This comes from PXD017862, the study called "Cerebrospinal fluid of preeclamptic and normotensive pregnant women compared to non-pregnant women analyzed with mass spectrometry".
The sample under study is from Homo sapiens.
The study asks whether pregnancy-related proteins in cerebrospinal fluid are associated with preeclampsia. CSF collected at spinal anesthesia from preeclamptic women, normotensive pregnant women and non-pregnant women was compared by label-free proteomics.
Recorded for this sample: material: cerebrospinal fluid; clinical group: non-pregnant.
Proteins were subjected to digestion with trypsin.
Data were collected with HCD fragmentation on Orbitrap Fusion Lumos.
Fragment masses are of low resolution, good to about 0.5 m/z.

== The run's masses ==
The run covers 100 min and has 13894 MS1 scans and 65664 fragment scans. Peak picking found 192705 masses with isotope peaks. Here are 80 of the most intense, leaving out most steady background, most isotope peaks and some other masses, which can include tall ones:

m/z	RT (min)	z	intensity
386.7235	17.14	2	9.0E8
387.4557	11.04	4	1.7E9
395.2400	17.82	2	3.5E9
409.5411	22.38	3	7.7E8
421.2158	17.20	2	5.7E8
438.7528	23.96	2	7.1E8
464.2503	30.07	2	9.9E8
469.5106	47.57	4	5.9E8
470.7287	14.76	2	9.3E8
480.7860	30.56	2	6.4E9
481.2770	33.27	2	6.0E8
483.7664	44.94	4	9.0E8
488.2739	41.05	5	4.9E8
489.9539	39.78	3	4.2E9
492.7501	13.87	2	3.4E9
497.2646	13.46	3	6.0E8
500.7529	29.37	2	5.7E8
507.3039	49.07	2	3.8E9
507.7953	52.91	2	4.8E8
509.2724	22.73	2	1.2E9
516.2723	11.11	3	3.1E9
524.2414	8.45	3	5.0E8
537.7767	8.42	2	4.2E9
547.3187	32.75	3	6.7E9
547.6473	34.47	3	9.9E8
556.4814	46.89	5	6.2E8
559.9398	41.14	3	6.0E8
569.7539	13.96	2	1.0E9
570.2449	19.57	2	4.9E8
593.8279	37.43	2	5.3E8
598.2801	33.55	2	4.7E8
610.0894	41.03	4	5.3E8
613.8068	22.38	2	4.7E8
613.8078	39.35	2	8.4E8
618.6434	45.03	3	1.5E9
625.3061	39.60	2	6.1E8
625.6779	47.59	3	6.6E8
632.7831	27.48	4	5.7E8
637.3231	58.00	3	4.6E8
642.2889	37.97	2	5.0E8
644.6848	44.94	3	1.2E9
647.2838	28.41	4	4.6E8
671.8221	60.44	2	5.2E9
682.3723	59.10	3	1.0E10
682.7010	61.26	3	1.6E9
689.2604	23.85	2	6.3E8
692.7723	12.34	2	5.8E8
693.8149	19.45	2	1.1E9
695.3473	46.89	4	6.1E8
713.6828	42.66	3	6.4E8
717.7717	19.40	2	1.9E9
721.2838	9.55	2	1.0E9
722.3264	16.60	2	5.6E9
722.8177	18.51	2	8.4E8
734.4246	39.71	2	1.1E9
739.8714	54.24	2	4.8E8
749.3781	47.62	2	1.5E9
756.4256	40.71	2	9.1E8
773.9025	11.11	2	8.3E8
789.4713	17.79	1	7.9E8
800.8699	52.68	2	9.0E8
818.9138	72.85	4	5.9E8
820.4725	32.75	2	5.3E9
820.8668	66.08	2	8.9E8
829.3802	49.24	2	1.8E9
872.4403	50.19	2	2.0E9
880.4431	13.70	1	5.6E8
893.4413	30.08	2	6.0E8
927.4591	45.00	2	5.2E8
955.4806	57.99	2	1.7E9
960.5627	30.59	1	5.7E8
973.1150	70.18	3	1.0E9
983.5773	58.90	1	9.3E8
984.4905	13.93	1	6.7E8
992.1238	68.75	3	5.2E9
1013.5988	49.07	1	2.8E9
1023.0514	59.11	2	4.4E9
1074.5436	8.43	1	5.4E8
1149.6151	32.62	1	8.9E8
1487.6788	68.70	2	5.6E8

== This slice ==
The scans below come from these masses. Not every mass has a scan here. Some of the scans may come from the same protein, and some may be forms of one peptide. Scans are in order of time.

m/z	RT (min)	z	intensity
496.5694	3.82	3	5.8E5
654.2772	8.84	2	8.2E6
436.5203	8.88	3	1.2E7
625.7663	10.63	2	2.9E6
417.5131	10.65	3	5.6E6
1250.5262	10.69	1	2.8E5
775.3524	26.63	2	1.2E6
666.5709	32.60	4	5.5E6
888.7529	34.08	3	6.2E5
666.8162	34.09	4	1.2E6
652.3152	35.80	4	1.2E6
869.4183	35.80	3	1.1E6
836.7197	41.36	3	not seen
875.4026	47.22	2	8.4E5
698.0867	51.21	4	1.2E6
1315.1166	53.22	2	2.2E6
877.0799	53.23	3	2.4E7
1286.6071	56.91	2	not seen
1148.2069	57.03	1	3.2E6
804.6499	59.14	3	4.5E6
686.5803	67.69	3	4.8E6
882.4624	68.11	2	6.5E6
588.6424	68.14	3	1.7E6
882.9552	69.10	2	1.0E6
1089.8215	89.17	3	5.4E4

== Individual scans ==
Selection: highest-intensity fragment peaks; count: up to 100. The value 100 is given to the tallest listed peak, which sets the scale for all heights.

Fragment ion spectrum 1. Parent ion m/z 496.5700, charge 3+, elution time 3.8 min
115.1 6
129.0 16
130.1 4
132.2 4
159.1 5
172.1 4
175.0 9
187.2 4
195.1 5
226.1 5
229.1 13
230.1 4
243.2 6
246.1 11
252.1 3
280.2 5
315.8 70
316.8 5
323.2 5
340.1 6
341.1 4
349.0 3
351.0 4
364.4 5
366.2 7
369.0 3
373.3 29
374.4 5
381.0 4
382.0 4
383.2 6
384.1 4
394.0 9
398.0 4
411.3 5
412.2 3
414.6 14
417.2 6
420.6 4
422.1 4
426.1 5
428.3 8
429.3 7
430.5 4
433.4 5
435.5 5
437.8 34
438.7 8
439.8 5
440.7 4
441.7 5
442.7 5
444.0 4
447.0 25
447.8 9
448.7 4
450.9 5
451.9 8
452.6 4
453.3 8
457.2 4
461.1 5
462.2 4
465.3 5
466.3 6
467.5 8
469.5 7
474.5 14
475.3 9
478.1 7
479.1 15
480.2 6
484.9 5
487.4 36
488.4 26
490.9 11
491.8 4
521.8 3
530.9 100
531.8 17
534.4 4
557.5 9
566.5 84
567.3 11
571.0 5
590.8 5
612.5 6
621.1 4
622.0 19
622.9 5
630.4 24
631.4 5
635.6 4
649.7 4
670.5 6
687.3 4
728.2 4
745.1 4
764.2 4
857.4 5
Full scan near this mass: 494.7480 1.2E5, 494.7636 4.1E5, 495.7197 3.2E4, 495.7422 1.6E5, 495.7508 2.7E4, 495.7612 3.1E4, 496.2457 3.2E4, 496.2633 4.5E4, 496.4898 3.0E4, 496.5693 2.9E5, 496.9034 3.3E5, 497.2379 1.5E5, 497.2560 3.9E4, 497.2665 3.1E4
Annotated peaks: y1 175.0 | y6 630.4 | y6(2+) 315.8 | y7(2+) 373.3 | y8(2+) 437.8 | y9(2+) 487.4 | y10(2+) 530.9 | y11(2+) 566.5 | b2 115.1 | b3 229.1 | b5 428.3 | y11-H2O(2+) 557.5 | p-H2O(3+) 490.9 | y6 M+1 631.4
ID: GGNQASVEN(deam)GNAGRR
Conf.: 0.95
Protein: Extracellular superoxide dismutase [Cu-Zn] (SOD3, P08294)

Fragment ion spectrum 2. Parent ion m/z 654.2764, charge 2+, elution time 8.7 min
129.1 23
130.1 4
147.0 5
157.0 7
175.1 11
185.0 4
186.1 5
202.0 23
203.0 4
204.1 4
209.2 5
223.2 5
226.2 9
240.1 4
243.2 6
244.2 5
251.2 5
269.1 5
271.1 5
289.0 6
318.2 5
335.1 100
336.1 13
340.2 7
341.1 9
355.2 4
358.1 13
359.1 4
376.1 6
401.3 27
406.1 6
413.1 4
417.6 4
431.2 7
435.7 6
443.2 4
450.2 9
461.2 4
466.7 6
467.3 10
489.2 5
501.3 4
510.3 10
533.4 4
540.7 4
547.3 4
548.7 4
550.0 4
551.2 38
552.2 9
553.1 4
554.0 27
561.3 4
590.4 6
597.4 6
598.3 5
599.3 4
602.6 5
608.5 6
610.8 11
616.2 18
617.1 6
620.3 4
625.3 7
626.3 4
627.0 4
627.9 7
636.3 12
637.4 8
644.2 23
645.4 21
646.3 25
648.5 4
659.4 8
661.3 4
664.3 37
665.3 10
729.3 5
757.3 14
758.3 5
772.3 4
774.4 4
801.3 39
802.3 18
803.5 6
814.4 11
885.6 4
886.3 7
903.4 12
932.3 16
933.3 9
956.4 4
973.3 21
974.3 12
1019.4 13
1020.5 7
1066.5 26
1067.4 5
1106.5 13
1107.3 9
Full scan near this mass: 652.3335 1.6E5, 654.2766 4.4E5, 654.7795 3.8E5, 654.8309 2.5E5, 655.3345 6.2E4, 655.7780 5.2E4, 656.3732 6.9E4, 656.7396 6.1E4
Annotated peaks: y1 175.1 | y2 335.1 | y3 450.2 | y4 551.2 | y5 664.3 | y6 801.3 | y6(2+) 401.3 | y7 932.3 | y7(2+) 466.7 | y8 1019.4 | y8(2+) 510.3 | y9 1106.5 | y9(2+) 554.0 | y10(2+) 610.8 | b2 202.0 | b3 289.0 | b4 376.1 | b6 644.2 | b7 757.3 | b9 973.3 | b2-NH3 185.0 | b3-H2O 271.1 | b4-H2O 358.1 | b5-H2O 489.2 | b9-NH3 956.4 | a6 616.2 | a7 729.3 | y4 M+1 552.2 | y5 M+1 665.3 | b7 M+1 758.3 | y6 M+1 802.3 | y7 M+1 933.3 | b9 M+1 974.3 | y8 M+1 1020.5
ID: SNSSMHITDC(cam)R
Conf.: 0.99
Protein: Ribonuclease pancreatic (RNASE1, P07998)

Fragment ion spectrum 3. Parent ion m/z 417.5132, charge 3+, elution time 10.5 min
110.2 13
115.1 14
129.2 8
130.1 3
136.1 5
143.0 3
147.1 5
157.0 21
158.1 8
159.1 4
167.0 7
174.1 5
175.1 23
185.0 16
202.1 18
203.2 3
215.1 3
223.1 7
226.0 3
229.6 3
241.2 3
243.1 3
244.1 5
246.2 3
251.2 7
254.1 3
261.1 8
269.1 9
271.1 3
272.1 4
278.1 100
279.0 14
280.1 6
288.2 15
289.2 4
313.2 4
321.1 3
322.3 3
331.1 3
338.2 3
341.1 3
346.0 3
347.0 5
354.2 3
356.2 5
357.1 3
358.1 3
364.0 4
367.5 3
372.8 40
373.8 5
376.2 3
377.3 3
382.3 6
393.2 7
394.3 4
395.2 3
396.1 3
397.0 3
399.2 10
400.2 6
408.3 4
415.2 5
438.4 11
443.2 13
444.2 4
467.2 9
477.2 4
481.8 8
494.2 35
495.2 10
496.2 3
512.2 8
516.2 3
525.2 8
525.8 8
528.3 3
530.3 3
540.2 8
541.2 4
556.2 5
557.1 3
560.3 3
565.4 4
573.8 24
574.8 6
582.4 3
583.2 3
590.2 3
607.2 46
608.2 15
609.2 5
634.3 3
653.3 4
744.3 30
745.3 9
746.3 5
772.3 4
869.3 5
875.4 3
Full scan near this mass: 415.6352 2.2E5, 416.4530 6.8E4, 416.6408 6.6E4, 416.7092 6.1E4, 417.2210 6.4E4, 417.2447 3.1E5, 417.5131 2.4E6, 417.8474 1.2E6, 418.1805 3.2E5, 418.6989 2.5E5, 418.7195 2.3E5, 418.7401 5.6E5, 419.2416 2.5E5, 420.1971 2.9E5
Relative to scan 2, this peptide measures about 57.02 Da lighter. Recurring here: that scan's b2 and y1. Shifted by that mass: scan 2's y2 to 278.1, y3 to 393.2, y4 to 494.2, y5 to 607.2, y6 to 744.3.
Annotated peaks: y1 175.1 | y2 278.1 | y3 393.2 | y4 494.2 | y5 607.2 | y6 744.3 | y6(2+) 372.8 | y7 875.4 | y7(2+) 438.4 | y8(2+) 481.8 | y9(2+) 525.2 | b2 202.1 | y1-H2O 157.0 | b2-NH3 185.0 | b3-H2O 271.1 | b3-NH3 272.1 | y4 M+1 495.2 | y5 M+1 608.2 | y6 M+1 745.3
ID: SNSSMHITDCR
Conf.: 0.99
Protein: Ribonuclease pancreatic (RNASE1, P07998)

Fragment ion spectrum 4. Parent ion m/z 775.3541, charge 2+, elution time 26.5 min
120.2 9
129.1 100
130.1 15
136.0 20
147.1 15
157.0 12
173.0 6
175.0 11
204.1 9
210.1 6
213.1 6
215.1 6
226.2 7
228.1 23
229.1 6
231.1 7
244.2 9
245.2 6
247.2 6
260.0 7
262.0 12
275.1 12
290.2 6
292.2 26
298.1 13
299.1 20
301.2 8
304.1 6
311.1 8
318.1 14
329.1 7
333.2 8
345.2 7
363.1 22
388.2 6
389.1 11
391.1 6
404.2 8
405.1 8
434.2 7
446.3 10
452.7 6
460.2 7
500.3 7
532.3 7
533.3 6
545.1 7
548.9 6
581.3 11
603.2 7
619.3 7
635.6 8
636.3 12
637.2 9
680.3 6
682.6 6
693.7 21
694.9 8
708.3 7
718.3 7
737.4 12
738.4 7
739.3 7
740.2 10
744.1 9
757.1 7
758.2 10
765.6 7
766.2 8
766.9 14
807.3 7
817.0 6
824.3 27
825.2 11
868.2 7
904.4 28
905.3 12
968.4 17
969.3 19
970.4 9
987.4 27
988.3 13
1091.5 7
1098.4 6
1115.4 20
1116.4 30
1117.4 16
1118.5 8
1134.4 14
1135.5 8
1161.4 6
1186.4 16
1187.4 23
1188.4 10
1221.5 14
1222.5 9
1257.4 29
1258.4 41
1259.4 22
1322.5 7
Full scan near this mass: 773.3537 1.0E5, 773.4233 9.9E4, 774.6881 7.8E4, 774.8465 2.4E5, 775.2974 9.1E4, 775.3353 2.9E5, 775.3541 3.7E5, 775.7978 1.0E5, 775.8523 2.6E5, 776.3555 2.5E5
Annotated peaks: y1 147.1 | y2 204.1 | y3 318.1 | y4 405.1 | y6 636.3 | y7 737.4 | y8 824.3 | y9 987.4 | y10 1134.4 | y11 1221.5 | y12 1322.5 | b2 157.0 | b3 228.1 | b4 329.1 | y8-NH3 807.3 | y10-H2O 1116.4 | b3-H2O 210.1 | b4-H2O 311.1 | b6-H2O 545.1 | b7-H2O 708.3 | a2 129.1 | immonium F 120.2 | immonium Y 136.0 | y7 M+1 738.4 | y8 M+1 825.2 | y9 M+1 988.3 | y10-H2O M+1 1117.4 | y10 M+1 1135.5 | y11 M+1 1222.5
ID: VGATSFYSTCQSNGK
Conf.: 0.99
Protein: Complement C1s subcomponent (C1S, P09871)

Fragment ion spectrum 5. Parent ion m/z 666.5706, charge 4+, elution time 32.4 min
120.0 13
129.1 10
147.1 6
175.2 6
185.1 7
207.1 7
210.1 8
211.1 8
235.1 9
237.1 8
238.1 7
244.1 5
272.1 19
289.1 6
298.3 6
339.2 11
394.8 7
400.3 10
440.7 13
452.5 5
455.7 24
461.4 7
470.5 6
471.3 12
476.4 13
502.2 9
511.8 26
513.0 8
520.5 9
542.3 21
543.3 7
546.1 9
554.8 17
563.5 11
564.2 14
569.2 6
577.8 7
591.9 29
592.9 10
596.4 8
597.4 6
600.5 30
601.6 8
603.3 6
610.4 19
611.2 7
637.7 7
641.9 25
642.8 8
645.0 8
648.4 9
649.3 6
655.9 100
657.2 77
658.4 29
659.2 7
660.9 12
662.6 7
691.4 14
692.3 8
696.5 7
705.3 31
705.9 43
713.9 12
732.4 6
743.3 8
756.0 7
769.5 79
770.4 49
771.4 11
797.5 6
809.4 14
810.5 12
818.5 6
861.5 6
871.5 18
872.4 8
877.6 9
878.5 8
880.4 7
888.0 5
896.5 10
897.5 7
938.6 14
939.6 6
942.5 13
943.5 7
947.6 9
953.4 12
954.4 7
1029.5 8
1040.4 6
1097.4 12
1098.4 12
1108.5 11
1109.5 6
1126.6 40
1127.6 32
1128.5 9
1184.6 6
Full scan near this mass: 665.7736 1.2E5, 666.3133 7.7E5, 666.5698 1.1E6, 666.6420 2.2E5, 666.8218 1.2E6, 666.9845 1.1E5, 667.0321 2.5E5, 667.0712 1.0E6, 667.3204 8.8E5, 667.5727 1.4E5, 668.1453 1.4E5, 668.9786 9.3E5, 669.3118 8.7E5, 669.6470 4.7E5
Annotated peaks: y1 175.2 | y3 400.3 | y4 471.3 | y5 542.3 | y6 657.2 | y7 770.4 | y8 871.5 | y9 942.5 | y10 1029.5 | y11 1126.6 | b4 502.2 | b7 743.3 | b8 880.4 | b8(2+) 440.7 | b9(2+) 476.4 | b10(2+) 511.8 | b11(2+) 591.9 | b12(2+) 655.9 | b13(2+) 705.3 | b14(2+) 769.5 | b16(2+) 861.5 | b18(2+) 947.6 | b18-H2O(2+) 938.6 | a1 129.1 | a2 244.1 | y2 or b2 272.1 | y5 M+1 543.3 | y6 M+1 658.4 | y7 M+1 771.4 | y8 M+1 872.4 | y9 M+1 943.5 | y11 M+1 1127.6
ID: RDDDGALHAAC(cam)QVQPSATLDAAQPR
Conf.: 0.99
Protein: Extracellular superoxide dismutase [Cu-Zn] (SOD3, P08294)

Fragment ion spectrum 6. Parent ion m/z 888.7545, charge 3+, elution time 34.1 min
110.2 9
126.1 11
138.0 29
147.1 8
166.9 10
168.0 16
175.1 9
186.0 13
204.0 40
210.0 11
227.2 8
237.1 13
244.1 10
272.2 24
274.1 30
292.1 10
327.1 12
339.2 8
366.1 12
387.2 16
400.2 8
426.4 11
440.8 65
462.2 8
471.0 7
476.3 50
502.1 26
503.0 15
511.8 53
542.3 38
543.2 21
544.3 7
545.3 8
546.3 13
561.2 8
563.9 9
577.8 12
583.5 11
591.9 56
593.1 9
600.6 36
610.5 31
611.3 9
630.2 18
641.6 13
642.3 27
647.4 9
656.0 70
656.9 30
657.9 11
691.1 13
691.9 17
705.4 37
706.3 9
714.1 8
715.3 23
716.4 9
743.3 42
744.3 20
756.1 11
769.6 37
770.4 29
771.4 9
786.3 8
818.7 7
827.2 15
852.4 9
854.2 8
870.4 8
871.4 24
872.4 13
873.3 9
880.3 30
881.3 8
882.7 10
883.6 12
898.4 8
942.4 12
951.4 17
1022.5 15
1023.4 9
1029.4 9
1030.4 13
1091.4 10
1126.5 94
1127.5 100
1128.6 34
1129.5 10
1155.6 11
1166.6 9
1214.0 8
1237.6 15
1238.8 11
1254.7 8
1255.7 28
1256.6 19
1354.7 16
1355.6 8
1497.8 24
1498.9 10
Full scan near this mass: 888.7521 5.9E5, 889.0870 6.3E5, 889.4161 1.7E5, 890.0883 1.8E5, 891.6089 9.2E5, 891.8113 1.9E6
Compared with scan 5, this peptide measures about 0.99 Da heavier. Shared peaks include scan 5's y1, y3, y5, y7, y8, y9, y10 and y11.
Annotated peaks: y1 175.1 | y3 400.2 | y5 542.3 | y7 770.4 | y8 871.4 | y9 942.4 | y10 1029.4 | y11 1126.5 | y11(2+) 563.9 | y12 1255.7 | y13 1354.7 | y24(2+) 1254.7 | b3 387.2 | b4 502.1 | b6 630.2 | b7 743.3 | b8 880.3 | b8(2+) 440.8 | b9 951.4 | b9(2+) 476.3 | b10 1022.5 | b10(2+) 511.8 | b11(2+) 591.9 | b12(2+) 656.0 | b13(2+) 705.4 | b14(2+) 769.6 | b15(2+) 818.7 | a2 244.1 | a7 715.3 | a8 852.4 | p-H2O(3+) 882.7 | immonium H 110.2 | b7 M+1 744.3 | y7 M+1 771.4 | y8 M+1 872.4 | b8 M+1 881.3 | b10 M+1 1023.4 | y12 M+1 1256.6 | y13 M+1 1355.6
ID: RDDDGALHAAC(cam)QVQ(deam)PSATLDAAQPR
Conf.: 0.90
Other possibilities: RDDDGALHAAC(cam)QVQPSATLDAAQPR isolated at M+1 (prob. 0.05)
A deamidated peptide is hard to tell from a heavier isotope of the unmodified one.
Protein: Extracellular superoxide dismutase [Cu-Zn] (SOD3, P08294)

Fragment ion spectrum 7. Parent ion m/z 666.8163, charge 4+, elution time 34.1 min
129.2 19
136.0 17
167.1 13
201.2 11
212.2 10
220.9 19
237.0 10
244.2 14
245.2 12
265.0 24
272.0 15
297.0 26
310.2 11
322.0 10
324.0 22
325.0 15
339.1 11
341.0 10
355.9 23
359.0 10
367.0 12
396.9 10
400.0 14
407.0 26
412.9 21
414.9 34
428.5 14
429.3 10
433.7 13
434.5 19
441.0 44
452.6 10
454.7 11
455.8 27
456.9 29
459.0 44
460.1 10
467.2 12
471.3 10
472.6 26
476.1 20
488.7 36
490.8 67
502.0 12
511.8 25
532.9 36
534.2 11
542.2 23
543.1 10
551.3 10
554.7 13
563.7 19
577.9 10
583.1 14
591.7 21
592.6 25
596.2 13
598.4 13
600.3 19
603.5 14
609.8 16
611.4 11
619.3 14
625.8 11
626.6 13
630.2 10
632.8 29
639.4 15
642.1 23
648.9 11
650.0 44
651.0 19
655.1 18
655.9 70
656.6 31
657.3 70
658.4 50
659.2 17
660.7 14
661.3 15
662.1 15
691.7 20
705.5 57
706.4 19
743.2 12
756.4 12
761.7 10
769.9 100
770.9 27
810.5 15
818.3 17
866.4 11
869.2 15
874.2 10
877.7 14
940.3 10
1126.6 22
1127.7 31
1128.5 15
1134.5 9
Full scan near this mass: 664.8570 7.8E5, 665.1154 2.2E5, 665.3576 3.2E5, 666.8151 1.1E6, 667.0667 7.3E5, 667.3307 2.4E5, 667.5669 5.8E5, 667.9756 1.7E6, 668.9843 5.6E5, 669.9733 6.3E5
Same neutral mass as scan 6, at another charge and at about the same time. The peaks in common include that scan's b11(2+), b12(2+), b13(2+), b14(2+), b15(2+), y3, y5 and y11.
Annotated peaks: y3 400.0 | y4 471.3 | y5 542.2 | y6 657.3 | y11 1126.6 | b4 502.0 | b6 630.2 | b7 743.2 | b8(2+) 441.0 | b10(2+) 511.8 | b11(2+) 591.7 | b12(2+) 655.9 | b13(2+) 705.5 | b14(2+) 769.9 | b15(2+) 818.3 | y2 or b2 272.0 | y5 M+1 543.1
ID: RDDDGALHAAC(cam)QVQ(deam)PSATLDAAQPR
Conf.: 0.75
Other possibilities: RDDDGALHAAC(cam)Q(deam)VQPSATLDAAQPR (prob. 0.15)
The peaks do not settle the modification site.
Protein: Extracellular superoxide dismutase [Cu-Zn] (SOD3, P08294)

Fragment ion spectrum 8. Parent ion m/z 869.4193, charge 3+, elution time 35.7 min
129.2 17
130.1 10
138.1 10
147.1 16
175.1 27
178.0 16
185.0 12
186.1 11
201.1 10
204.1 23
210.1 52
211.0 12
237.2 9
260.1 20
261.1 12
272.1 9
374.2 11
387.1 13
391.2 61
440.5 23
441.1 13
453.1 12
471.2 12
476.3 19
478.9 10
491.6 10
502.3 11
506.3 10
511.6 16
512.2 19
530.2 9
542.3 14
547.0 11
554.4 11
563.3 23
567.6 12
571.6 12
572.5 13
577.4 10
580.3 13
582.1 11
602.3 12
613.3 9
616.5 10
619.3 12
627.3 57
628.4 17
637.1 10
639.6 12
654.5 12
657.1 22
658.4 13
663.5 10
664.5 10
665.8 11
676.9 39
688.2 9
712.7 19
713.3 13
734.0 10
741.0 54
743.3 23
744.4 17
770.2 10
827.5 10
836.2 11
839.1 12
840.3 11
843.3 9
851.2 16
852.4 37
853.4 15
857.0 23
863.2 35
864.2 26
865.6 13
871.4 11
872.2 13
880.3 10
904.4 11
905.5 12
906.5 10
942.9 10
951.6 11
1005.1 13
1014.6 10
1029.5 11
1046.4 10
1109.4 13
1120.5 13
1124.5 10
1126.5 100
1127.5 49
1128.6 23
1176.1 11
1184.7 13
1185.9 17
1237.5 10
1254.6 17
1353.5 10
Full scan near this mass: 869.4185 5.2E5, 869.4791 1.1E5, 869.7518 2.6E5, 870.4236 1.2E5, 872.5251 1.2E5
Compared with scan 5, the neutral mass is about 57.02 Da lighter. Shared peaks include scan 5's b9(2+), y1, y4, y5, y6, y8, y10 and y11. Shifted by that mass, divided by the ion's charge: scan 5's b11(2+) to 563.3, b12(2+) to 627.3, b13(2+) to 676.9.
Annotated peaks: y1 175.1 | y4 471.2 | y5 542.3 | y6 657.1 | y8 871.4 | y10 1029.5 | y11 1126.5 | y12 1254.6 | b3 387.1 | b7 743.3 | b8 880.3 | b9(2+) 476.3 | b11(2+) 563.3 | b12(2+) 627.3 | b13(2+) 676.9 | b2 or y2 272.1 | y11 M+1 1127.5
ID: RDDDGALHAACQVQPSATLDAAQPR
Conf.: 0.99
Protein: Extracellular superoxide dismutase [Cu-Zn] (SOD3, P08294)

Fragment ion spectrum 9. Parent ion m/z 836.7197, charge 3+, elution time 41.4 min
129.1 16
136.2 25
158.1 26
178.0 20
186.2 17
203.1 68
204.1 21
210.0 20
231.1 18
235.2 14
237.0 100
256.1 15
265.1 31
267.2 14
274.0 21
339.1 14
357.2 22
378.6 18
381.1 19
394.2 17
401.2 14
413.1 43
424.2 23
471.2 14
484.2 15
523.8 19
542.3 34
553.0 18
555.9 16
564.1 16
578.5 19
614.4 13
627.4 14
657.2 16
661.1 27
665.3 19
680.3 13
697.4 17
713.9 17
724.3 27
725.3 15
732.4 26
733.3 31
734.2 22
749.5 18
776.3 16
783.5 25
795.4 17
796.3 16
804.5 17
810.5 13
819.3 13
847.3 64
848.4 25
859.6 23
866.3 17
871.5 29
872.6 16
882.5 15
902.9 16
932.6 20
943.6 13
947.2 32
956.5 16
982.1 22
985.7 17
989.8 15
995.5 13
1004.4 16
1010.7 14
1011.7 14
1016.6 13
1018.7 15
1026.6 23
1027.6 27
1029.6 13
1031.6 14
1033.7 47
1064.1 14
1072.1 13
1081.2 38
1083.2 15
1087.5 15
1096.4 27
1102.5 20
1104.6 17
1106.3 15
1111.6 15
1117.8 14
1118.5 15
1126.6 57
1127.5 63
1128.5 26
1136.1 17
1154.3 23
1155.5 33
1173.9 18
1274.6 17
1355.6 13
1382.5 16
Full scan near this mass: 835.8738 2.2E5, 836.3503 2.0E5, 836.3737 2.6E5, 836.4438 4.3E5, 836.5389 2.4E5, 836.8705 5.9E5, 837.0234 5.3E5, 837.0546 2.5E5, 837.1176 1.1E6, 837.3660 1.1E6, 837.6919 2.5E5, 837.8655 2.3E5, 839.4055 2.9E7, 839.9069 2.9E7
Relative to scan 6, the neutral mass is about 156.10 Da lighter. Recurring here: that scan's y5, y8, y10 and y11. Moved by the same mass, divided by the ion's charge: scan 6's b3 to 231.1 (b2 here), b8 to 724.3 (b7 here), b9 to 795.4 (b8 here), b10 to 866.3 (b9 here), b13(2+) to 627.4 (b12(2+) here).
Annotated peaks: y4 471.2 | y5 542.3 | y6 657.2 | y8 871.5 | y10 1029.6 | y11 1126.6 | b2 231.1 | b7 724.3 | b8 795.4 | b9 866.3 | b10 1026.6 | b11 1154.3 | b12(2+) 627.4 | b13 1382.5 | b16(2+) 819.3 | a2 203.1 | b7 M+1 725.3 | y8 M+1 872.6
ID: DDDGALHAAC(cam)QVQ(deam)PSATLDAAQPR
Conf.: 0.50
Other possibilities: DDDGALHAAC(cam)Q(deam)VQPSATLDAAQPR (prob. 0.40)
The peaks do not settle the modification site.
Protein: Extracellular superoxide dismutase [Cu-Zn] (SOD3, P08294)

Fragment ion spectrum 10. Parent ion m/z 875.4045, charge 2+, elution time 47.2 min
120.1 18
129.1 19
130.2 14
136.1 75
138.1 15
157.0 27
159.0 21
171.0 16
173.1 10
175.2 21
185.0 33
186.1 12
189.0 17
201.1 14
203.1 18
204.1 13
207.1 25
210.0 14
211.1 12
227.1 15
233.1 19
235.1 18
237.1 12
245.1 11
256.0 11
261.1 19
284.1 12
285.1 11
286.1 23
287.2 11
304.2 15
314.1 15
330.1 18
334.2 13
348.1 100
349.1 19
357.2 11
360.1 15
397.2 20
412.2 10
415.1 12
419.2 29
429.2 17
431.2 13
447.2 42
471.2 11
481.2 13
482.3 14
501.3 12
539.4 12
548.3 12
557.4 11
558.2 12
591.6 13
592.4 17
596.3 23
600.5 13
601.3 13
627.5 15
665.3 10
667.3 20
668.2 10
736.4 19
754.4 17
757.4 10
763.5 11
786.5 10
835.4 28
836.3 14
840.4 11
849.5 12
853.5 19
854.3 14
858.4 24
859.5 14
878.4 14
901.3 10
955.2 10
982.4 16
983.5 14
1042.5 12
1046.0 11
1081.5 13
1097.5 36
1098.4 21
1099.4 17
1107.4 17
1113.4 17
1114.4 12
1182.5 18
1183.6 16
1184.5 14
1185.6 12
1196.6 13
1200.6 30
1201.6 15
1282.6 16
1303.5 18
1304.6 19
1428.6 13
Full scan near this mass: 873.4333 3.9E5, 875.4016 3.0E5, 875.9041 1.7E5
Annotated peaks: y2 207.1 | y10 1107.4 | y12 1303.5 | b2 185.0 | b3 348.1 | b4 447.2 | b9 1042.5 | b10 1113.4 | b11 1200.6 | b13 1428.6 | y2-H2O 189.0 | b3-H2O 330.1 | b4-H2O 429.2 | b11-H2O 1182.5 | a2 157.0 | a4 419.2 | immonium Y 136.1 | b10 M+1 1114.4 | b11-H2O M+1 1183.6 | b11 M+1 1201.6
ID: SPYVPVHFDASVEDST
Conf.: 0.99
Protein: Ribonuclease pancreatic (RNASE1, P07998)

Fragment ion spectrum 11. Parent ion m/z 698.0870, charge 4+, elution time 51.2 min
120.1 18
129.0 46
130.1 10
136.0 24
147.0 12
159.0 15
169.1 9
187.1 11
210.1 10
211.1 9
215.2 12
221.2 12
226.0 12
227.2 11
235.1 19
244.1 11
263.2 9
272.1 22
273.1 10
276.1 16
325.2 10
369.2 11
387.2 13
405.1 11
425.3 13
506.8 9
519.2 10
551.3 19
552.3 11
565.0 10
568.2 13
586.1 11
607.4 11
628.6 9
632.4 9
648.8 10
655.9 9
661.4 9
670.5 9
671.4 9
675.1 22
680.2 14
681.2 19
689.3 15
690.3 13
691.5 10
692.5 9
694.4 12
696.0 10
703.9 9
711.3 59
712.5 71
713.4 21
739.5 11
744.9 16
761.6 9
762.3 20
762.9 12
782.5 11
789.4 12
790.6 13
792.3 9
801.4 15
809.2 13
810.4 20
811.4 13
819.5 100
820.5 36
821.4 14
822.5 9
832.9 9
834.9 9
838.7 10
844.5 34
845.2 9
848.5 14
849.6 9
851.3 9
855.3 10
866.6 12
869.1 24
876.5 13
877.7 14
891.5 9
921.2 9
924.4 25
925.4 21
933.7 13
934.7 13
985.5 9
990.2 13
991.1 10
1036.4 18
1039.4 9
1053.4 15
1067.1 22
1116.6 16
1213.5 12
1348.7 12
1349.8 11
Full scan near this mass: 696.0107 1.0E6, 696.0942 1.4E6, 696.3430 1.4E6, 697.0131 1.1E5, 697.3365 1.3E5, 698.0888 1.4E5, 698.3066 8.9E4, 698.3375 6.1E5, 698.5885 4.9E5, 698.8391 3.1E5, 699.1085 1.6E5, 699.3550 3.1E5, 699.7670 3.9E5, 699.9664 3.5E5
Annotated peaks: y1 147.0 | y2 276.1 | y4 551.3 | y5 711.3 | y6 810.4 | y7 924.4 | y8 1053.4 | b10 1213.5 | b10(2+) 607.4 | b11(2+) 655.9 | b12(2+) 712.5 | b14(2+) 819.5 | b15(2+) 869.1 | b16(2+) 933.7 | y1-H2O 129.0 | y3-NH3 387.2 | y6-H2O 792.3 | y14-H2O(2+) 844.5 | b2-NH3 272.1 | b3-NH3 369.2 | immonium F 120.1 | y6 M+1 811.4
ID: C(cam)KPVN(deam)TFVHEPLVDVQ(deam)NVC(cam)FQEK
Conf.: 0.45
Other possibilities: C(cam)KPVN(deam)TFVHEPLVDVQN(deam)VC(cam)FQEK (prob. 0.30); C(cam)KPVN(deam)TFVHEPLVDVQNVC(cam)FQ(deam)EK (prob. 0.20)
The peaks do not settle the modification site.
Protein: Ribonuclease pancreatic (RNASE1, P07998)

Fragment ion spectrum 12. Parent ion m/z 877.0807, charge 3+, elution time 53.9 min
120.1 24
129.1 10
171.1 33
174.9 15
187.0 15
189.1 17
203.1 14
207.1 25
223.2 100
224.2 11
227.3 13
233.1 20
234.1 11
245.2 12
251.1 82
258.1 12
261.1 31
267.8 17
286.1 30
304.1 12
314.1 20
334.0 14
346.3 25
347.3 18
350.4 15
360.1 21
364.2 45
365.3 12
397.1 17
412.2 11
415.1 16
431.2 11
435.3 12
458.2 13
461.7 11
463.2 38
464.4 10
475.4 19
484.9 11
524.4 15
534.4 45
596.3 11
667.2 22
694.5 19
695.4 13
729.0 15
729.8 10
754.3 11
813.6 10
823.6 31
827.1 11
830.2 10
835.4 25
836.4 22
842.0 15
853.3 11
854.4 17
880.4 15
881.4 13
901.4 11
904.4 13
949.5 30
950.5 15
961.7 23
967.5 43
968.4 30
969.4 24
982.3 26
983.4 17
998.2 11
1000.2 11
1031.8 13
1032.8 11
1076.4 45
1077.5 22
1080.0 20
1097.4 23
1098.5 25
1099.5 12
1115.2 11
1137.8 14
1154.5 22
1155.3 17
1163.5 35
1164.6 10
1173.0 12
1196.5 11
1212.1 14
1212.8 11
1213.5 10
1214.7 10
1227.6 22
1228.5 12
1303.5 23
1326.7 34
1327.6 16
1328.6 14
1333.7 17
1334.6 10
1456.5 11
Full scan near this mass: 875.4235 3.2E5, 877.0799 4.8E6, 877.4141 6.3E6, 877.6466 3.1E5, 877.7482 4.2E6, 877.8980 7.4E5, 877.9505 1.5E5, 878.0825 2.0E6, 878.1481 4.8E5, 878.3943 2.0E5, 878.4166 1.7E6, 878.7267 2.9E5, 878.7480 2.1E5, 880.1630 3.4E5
Compared with scan 10, this peptide measures about 879.43 Da heavier. Shared peaks include scan 10's y2 and y12. Shifted by that mass: scan 10's b3 to 1227.6 (b11 here), b4 to 1326.7 (b12 here).
Annotated peaks: y2 207.1 | y12 1303.5 | b2 251.1 | b3 364.2 | b4 463.2 | b5 534.4 | b5(2+) 267.8 | b6 694.5 | b7(2+) 412.2 | b8 880.4 | b9 967.5 | b11 1227.6 | b12 1326.7 | b17(2+) 961.7 | b21(2+) 1154.5 | b22(2+) 1212.1 | y2-H2O 189.1 | y3-H2O 304.1 | b3-H2O 346.3 | b9-H2O 949.5 | a2 223.2 | a4 435.3 | y17(2+) or b16(2+) 904.4 | b3 M+1 365.3 | b4 M+1 464.4 | b9-H2O M+1 950.5 | b11 M+1 1228.5 | b12 M+1 1327.6
ID: HIIVAC(cam)EGSPYVPVHFDASVEDST
Conf.: 0.99
Protein: Ribonuclease pancreatic (RNASE1, P07998)

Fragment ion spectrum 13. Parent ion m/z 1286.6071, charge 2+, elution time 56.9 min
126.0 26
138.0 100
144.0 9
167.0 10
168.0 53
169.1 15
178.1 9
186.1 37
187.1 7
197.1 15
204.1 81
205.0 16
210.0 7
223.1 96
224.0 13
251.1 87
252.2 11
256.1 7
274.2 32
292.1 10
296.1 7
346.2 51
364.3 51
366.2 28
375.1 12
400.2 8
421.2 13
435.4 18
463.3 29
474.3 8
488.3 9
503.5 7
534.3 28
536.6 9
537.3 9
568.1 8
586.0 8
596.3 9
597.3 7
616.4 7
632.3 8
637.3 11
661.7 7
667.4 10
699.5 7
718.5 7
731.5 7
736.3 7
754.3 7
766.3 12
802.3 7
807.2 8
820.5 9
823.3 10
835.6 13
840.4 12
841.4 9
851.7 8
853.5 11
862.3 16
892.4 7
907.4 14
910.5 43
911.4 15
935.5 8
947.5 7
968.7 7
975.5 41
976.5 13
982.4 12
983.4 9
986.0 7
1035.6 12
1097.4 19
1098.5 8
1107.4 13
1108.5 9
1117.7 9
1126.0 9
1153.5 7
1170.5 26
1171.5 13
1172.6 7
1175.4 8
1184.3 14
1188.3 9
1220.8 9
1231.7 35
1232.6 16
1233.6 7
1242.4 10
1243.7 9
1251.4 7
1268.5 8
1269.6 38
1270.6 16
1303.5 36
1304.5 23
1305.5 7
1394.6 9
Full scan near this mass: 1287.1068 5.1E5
Against scan 12, this peptide measures about 57.02 Da lighter. Recurring here: that scan's b2, b3, b4, b5 and y12. Moved by the same mass, divided by the ion's charge: that scan's b9 to 910.5, b11 to 1170.5, b12 to 1269.6, b21(2+) to 1126.0.
Annotated peaks: y10 1107.4 | y12 1303.5 | b2 251.1 | b3 364.3 | b4 463.3 | b5 534.3 | b7 766.3 | b9 910.5 | b11 1170.5 | b12 1269.6 | b21(2+) 1126.0 | b3-H2O 346.2 | b9-H2O 892.4 | b11-NH3 1153.5 | a2 223.1 | a4 435.4 | b6 or y6 637.3 | y8 or b8 823.3 | b9 M+1 911.4 | y10 M+1 1108.5 | b11 M+1 1171.5 | b12 M+1 1270.6 | y12 M+1 1304.5
ID: HIIVACEGSPYVPVHFDASVEDST
Conf.: 0.98
Protein: Ribonuclease pancreatic (RNASE1, P07998)

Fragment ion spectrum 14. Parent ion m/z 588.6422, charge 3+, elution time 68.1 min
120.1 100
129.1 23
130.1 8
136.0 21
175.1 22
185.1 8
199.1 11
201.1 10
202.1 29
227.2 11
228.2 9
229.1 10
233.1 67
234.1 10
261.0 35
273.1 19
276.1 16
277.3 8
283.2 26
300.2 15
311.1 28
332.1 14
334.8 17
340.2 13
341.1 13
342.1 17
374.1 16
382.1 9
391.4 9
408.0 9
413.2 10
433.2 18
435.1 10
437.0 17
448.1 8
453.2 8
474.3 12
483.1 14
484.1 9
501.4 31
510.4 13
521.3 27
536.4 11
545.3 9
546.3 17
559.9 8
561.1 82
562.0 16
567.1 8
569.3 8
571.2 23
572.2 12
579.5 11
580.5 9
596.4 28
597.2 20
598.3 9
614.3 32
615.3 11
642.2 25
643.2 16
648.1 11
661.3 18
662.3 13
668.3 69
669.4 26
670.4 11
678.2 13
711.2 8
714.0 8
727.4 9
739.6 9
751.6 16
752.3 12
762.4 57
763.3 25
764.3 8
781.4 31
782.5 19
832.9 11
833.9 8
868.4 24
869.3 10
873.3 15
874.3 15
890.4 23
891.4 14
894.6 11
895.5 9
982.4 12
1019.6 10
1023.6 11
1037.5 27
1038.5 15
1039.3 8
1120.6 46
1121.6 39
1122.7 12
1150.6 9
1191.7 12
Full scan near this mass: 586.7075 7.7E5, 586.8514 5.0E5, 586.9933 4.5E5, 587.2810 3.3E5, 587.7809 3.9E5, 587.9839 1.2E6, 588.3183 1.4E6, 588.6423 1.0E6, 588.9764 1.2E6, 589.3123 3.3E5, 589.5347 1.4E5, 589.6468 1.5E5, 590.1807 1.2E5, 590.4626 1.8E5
Annotated peaks: y3 332.1 | y4 433.2 | y5 546.3 | y6 661.3 | y7 762.4 | y8 890.4 | y9 1037.5 | y10 1150.6 | b2 202.1 | b3 273.1 | b6 614.3 | b7 727.4 | y1-H2O 129.1 | b5 or b9(2+) 501.4 | immonium F 120.1 | b6 M+1 615.3 | y7 M+1 763.3 | y8 M+1 891.4 | y9 M+1 1038.5
ID: SNALDIIFQTDLTGQK
Conf.: 0.99
Protein: Complement C1s subcomponent (C1S, P09871)

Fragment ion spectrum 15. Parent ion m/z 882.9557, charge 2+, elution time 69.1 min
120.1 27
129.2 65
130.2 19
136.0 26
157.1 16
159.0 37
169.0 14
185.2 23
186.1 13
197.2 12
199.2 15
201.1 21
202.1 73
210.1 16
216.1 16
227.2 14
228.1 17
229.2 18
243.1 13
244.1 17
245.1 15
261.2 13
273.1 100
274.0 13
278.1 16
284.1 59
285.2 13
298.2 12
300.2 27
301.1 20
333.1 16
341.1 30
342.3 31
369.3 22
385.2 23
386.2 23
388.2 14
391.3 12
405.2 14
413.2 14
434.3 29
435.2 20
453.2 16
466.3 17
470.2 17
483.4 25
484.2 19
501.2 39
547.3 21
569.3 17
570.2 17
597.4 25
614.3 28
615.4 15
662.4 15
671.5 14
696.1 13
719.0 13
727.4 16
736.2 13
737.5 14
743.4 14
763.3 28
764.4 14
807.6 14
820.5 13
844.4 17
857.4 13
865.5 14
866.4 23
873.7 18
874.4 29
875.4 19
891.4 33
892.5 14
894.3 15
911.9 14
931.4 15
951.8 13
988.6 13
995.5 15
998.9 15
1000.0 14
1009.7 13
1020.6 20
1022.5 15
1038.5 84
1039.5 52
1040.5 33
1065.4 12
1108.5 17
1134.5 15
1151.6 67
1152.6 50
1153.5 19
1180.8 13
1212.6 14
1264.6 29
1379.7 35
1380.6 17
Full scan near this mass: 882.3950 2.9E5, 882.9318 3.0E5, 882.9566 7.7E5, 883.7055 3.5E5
Against scan 14, this peptide measures about 0.99 Da heavier. The peaks in common include scan 14's b2, b3, b6 and b7.
Annotated peaks: y3 333.1 | y4 434.3 | y5 547.3 | y6 662.4 | y7 763.3 | y8 891.4 | y9 1038.5 | y10 1151.6 | y11 1264.6 | y12 1379.7 | b2 202.1 | b3 273.1 | b4 386.2 | b5 501.2 | b6 614.3 | b7 727.4 | y10-NH3 1134.5 | b8-NH3 857.4 | immonium F 120.1 | b6 M+1 615.4 | y7 M+1 764.4 | y8 M+1 892.5 | y9 M+1 1039.5 | y10 M+1 1152.6 | y12 M+1 1380.6
ID: SNALDIIFQTDLTGQ(deam)K
Conf.: 0.98
Protein: Complement C1s subcomponent (C1S, P09871)

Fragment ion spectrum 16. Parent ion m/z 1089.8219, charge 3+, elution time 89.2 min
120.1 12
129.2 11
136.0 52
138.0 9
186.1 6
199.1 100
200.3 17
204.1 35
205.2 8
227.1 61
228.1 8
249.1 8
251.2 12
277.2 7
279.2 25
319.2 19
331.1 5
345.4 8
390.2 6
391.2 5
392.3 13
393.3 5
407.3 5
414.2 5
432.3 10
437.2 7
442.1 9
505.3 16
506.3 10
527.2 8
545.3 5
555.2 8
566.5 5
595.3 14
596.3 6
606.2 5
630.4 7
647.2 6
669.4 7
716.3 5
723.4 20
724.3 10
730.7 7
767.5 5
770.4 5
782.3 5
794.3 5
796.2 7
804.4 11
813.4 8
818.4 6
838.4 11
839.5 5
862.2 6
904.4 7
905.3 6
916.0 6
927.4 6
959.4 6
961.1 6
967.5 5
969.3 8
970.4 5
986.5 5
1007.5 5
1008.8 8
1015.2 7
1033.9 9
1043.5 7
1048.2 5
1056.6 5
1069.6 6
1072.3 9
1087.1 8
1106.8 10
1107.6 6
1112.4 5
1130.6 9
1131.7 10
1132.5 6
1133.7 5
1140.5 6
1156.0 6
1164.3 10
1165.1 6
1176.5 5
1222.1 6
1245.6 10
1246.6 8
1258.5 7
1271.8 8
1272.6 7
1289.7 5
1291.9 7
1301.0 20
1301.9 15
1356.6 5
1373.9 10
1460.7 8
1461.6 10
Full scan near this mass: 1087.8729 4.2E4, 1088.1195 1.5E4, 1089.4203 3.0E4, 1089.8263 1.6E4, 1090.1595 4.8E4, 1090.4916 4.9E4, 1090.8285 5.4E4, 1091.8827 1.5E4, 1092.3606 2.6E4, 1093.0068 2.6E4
Annotated peaks: y2 204.1 | y3 319.2 | y4 432.3 | y5 595.3 | y6 723.4 | y7 838.4 | y8 967.5 | y9 1130.6 | y10 1245.6 | y13(2+) 804.4 | y17(2+) 1033.9 | y19(2+) 1164.3 | y22(2+) 1301.0 | b2 227.1 | b3 390.2 | b4 505.3 | b18(2+) 1069.6 | y1-H2O 129.2 | y4-H2O 414.2 | y11-NH3 1356.6 | a2 199.1 | immonium F 120.1 | immonium Y 136.0 | y5 M+1 596.3 | y6 M+1 724.3 | y7 M+1 839.5 | y10 M+1 1246.6
ID: IIYDYGTDNFEESIFSQDYEDKYLDGK
Conf.: 0.99
Protein: Mimecan (OGN, P20774)

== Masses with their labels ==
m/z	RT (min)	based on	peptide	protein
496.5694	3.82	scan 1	GGNQASVEN(deam)GNAGRR	SOD3
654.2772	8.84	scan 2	SNSSMHITDC(cam)R	RNASE1
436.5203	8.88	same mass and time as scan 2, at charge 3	SNSSMHITDC(cam)R	RNASE1
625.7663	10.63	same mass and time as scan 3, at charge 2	SNSSMHITDCR	RNASE1
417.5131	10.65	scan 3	SNSSMHITDCR	RNASE1
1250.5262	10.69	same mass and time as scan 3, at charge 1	SNSSMHITDCR	RNASE1
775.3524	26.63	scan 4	VGATSFYSTCQSNGK	C1S
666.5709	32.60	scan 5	RDDDGALHAAC(cam)QVQPSATLDAAQPR	SOD3
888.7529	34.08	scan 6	RDDDGALHAAC(cam)QVQ(deam)PSATLDAAQPR	SOD3
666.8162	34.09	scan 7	RDDDGALHAAC(cam)QVQ(deam)PSATLDAAQPR (site uncertain)	SOD3
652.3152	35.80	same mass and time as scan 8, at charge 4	RDDDGALHAACQVQPSATLDAAQPR	SOD3
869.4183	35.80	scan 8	RDDDGALHAACQVQPSATLDAAQPR	SOD3
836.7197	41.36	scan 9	DDDGALHAAC(cam)QVQ(deam)PSATLDAAQPR (site uncertain)	SOD3
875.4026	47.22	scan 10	SPYVPVHFDASVEDST	RNASE1
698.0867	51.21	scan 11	C(cam)KPVN(deam)TFVHEPLVDVQ(deam)NVC(cam)FQEK (site uncertain)	RNASE1
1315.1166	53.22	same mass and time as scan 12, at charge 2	HIIVAC(cam)EGSPYVPVHFDASVEDST	RNASE1
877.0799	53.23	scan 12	HIIVAC(cam)EGSPYVPVHFDASVEDST	RNASE1
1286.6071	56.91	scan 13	HIIVACEGSPYVPVHFDASVEDST	RNASE1
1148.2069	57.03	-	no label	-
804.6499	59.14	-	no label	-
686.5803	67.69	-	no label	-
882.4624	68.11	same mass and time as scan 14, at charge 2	SNALDIIFQTDLTGQK	C1S
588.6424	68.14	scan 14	SNALDIIFQTDLTGQK	C1S
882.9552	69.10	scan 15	SNALDIIFQTDLTGQ(deam)K	C1S
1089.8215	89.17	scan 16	IIYDYGTDNFEESIFSQDYEDKYLDGK	OGN

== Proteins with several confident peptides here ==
- Scans 1, 5, 6, 7, 8 and 9: 3 peptides of Extracellular superoxide dismutase [Cu-Zn] (SOD3, P08294). These scans cover residues 53-77 and 190-204 of its 240 residues.
- Scans 2, 3, 10, 11, 12 and 13: 4 peptides of Ribonuclease pancreatic (RNASE1, P07998). These scans cover residues 68-90, 103-113 and 133-156 of its 156 residues.
- Scans 4, 14 and 15: 2 peptides of Complement C1s subcomponent (C1S, P09871). These scans cover residues 265-280 and 332-346 of its 688 residues.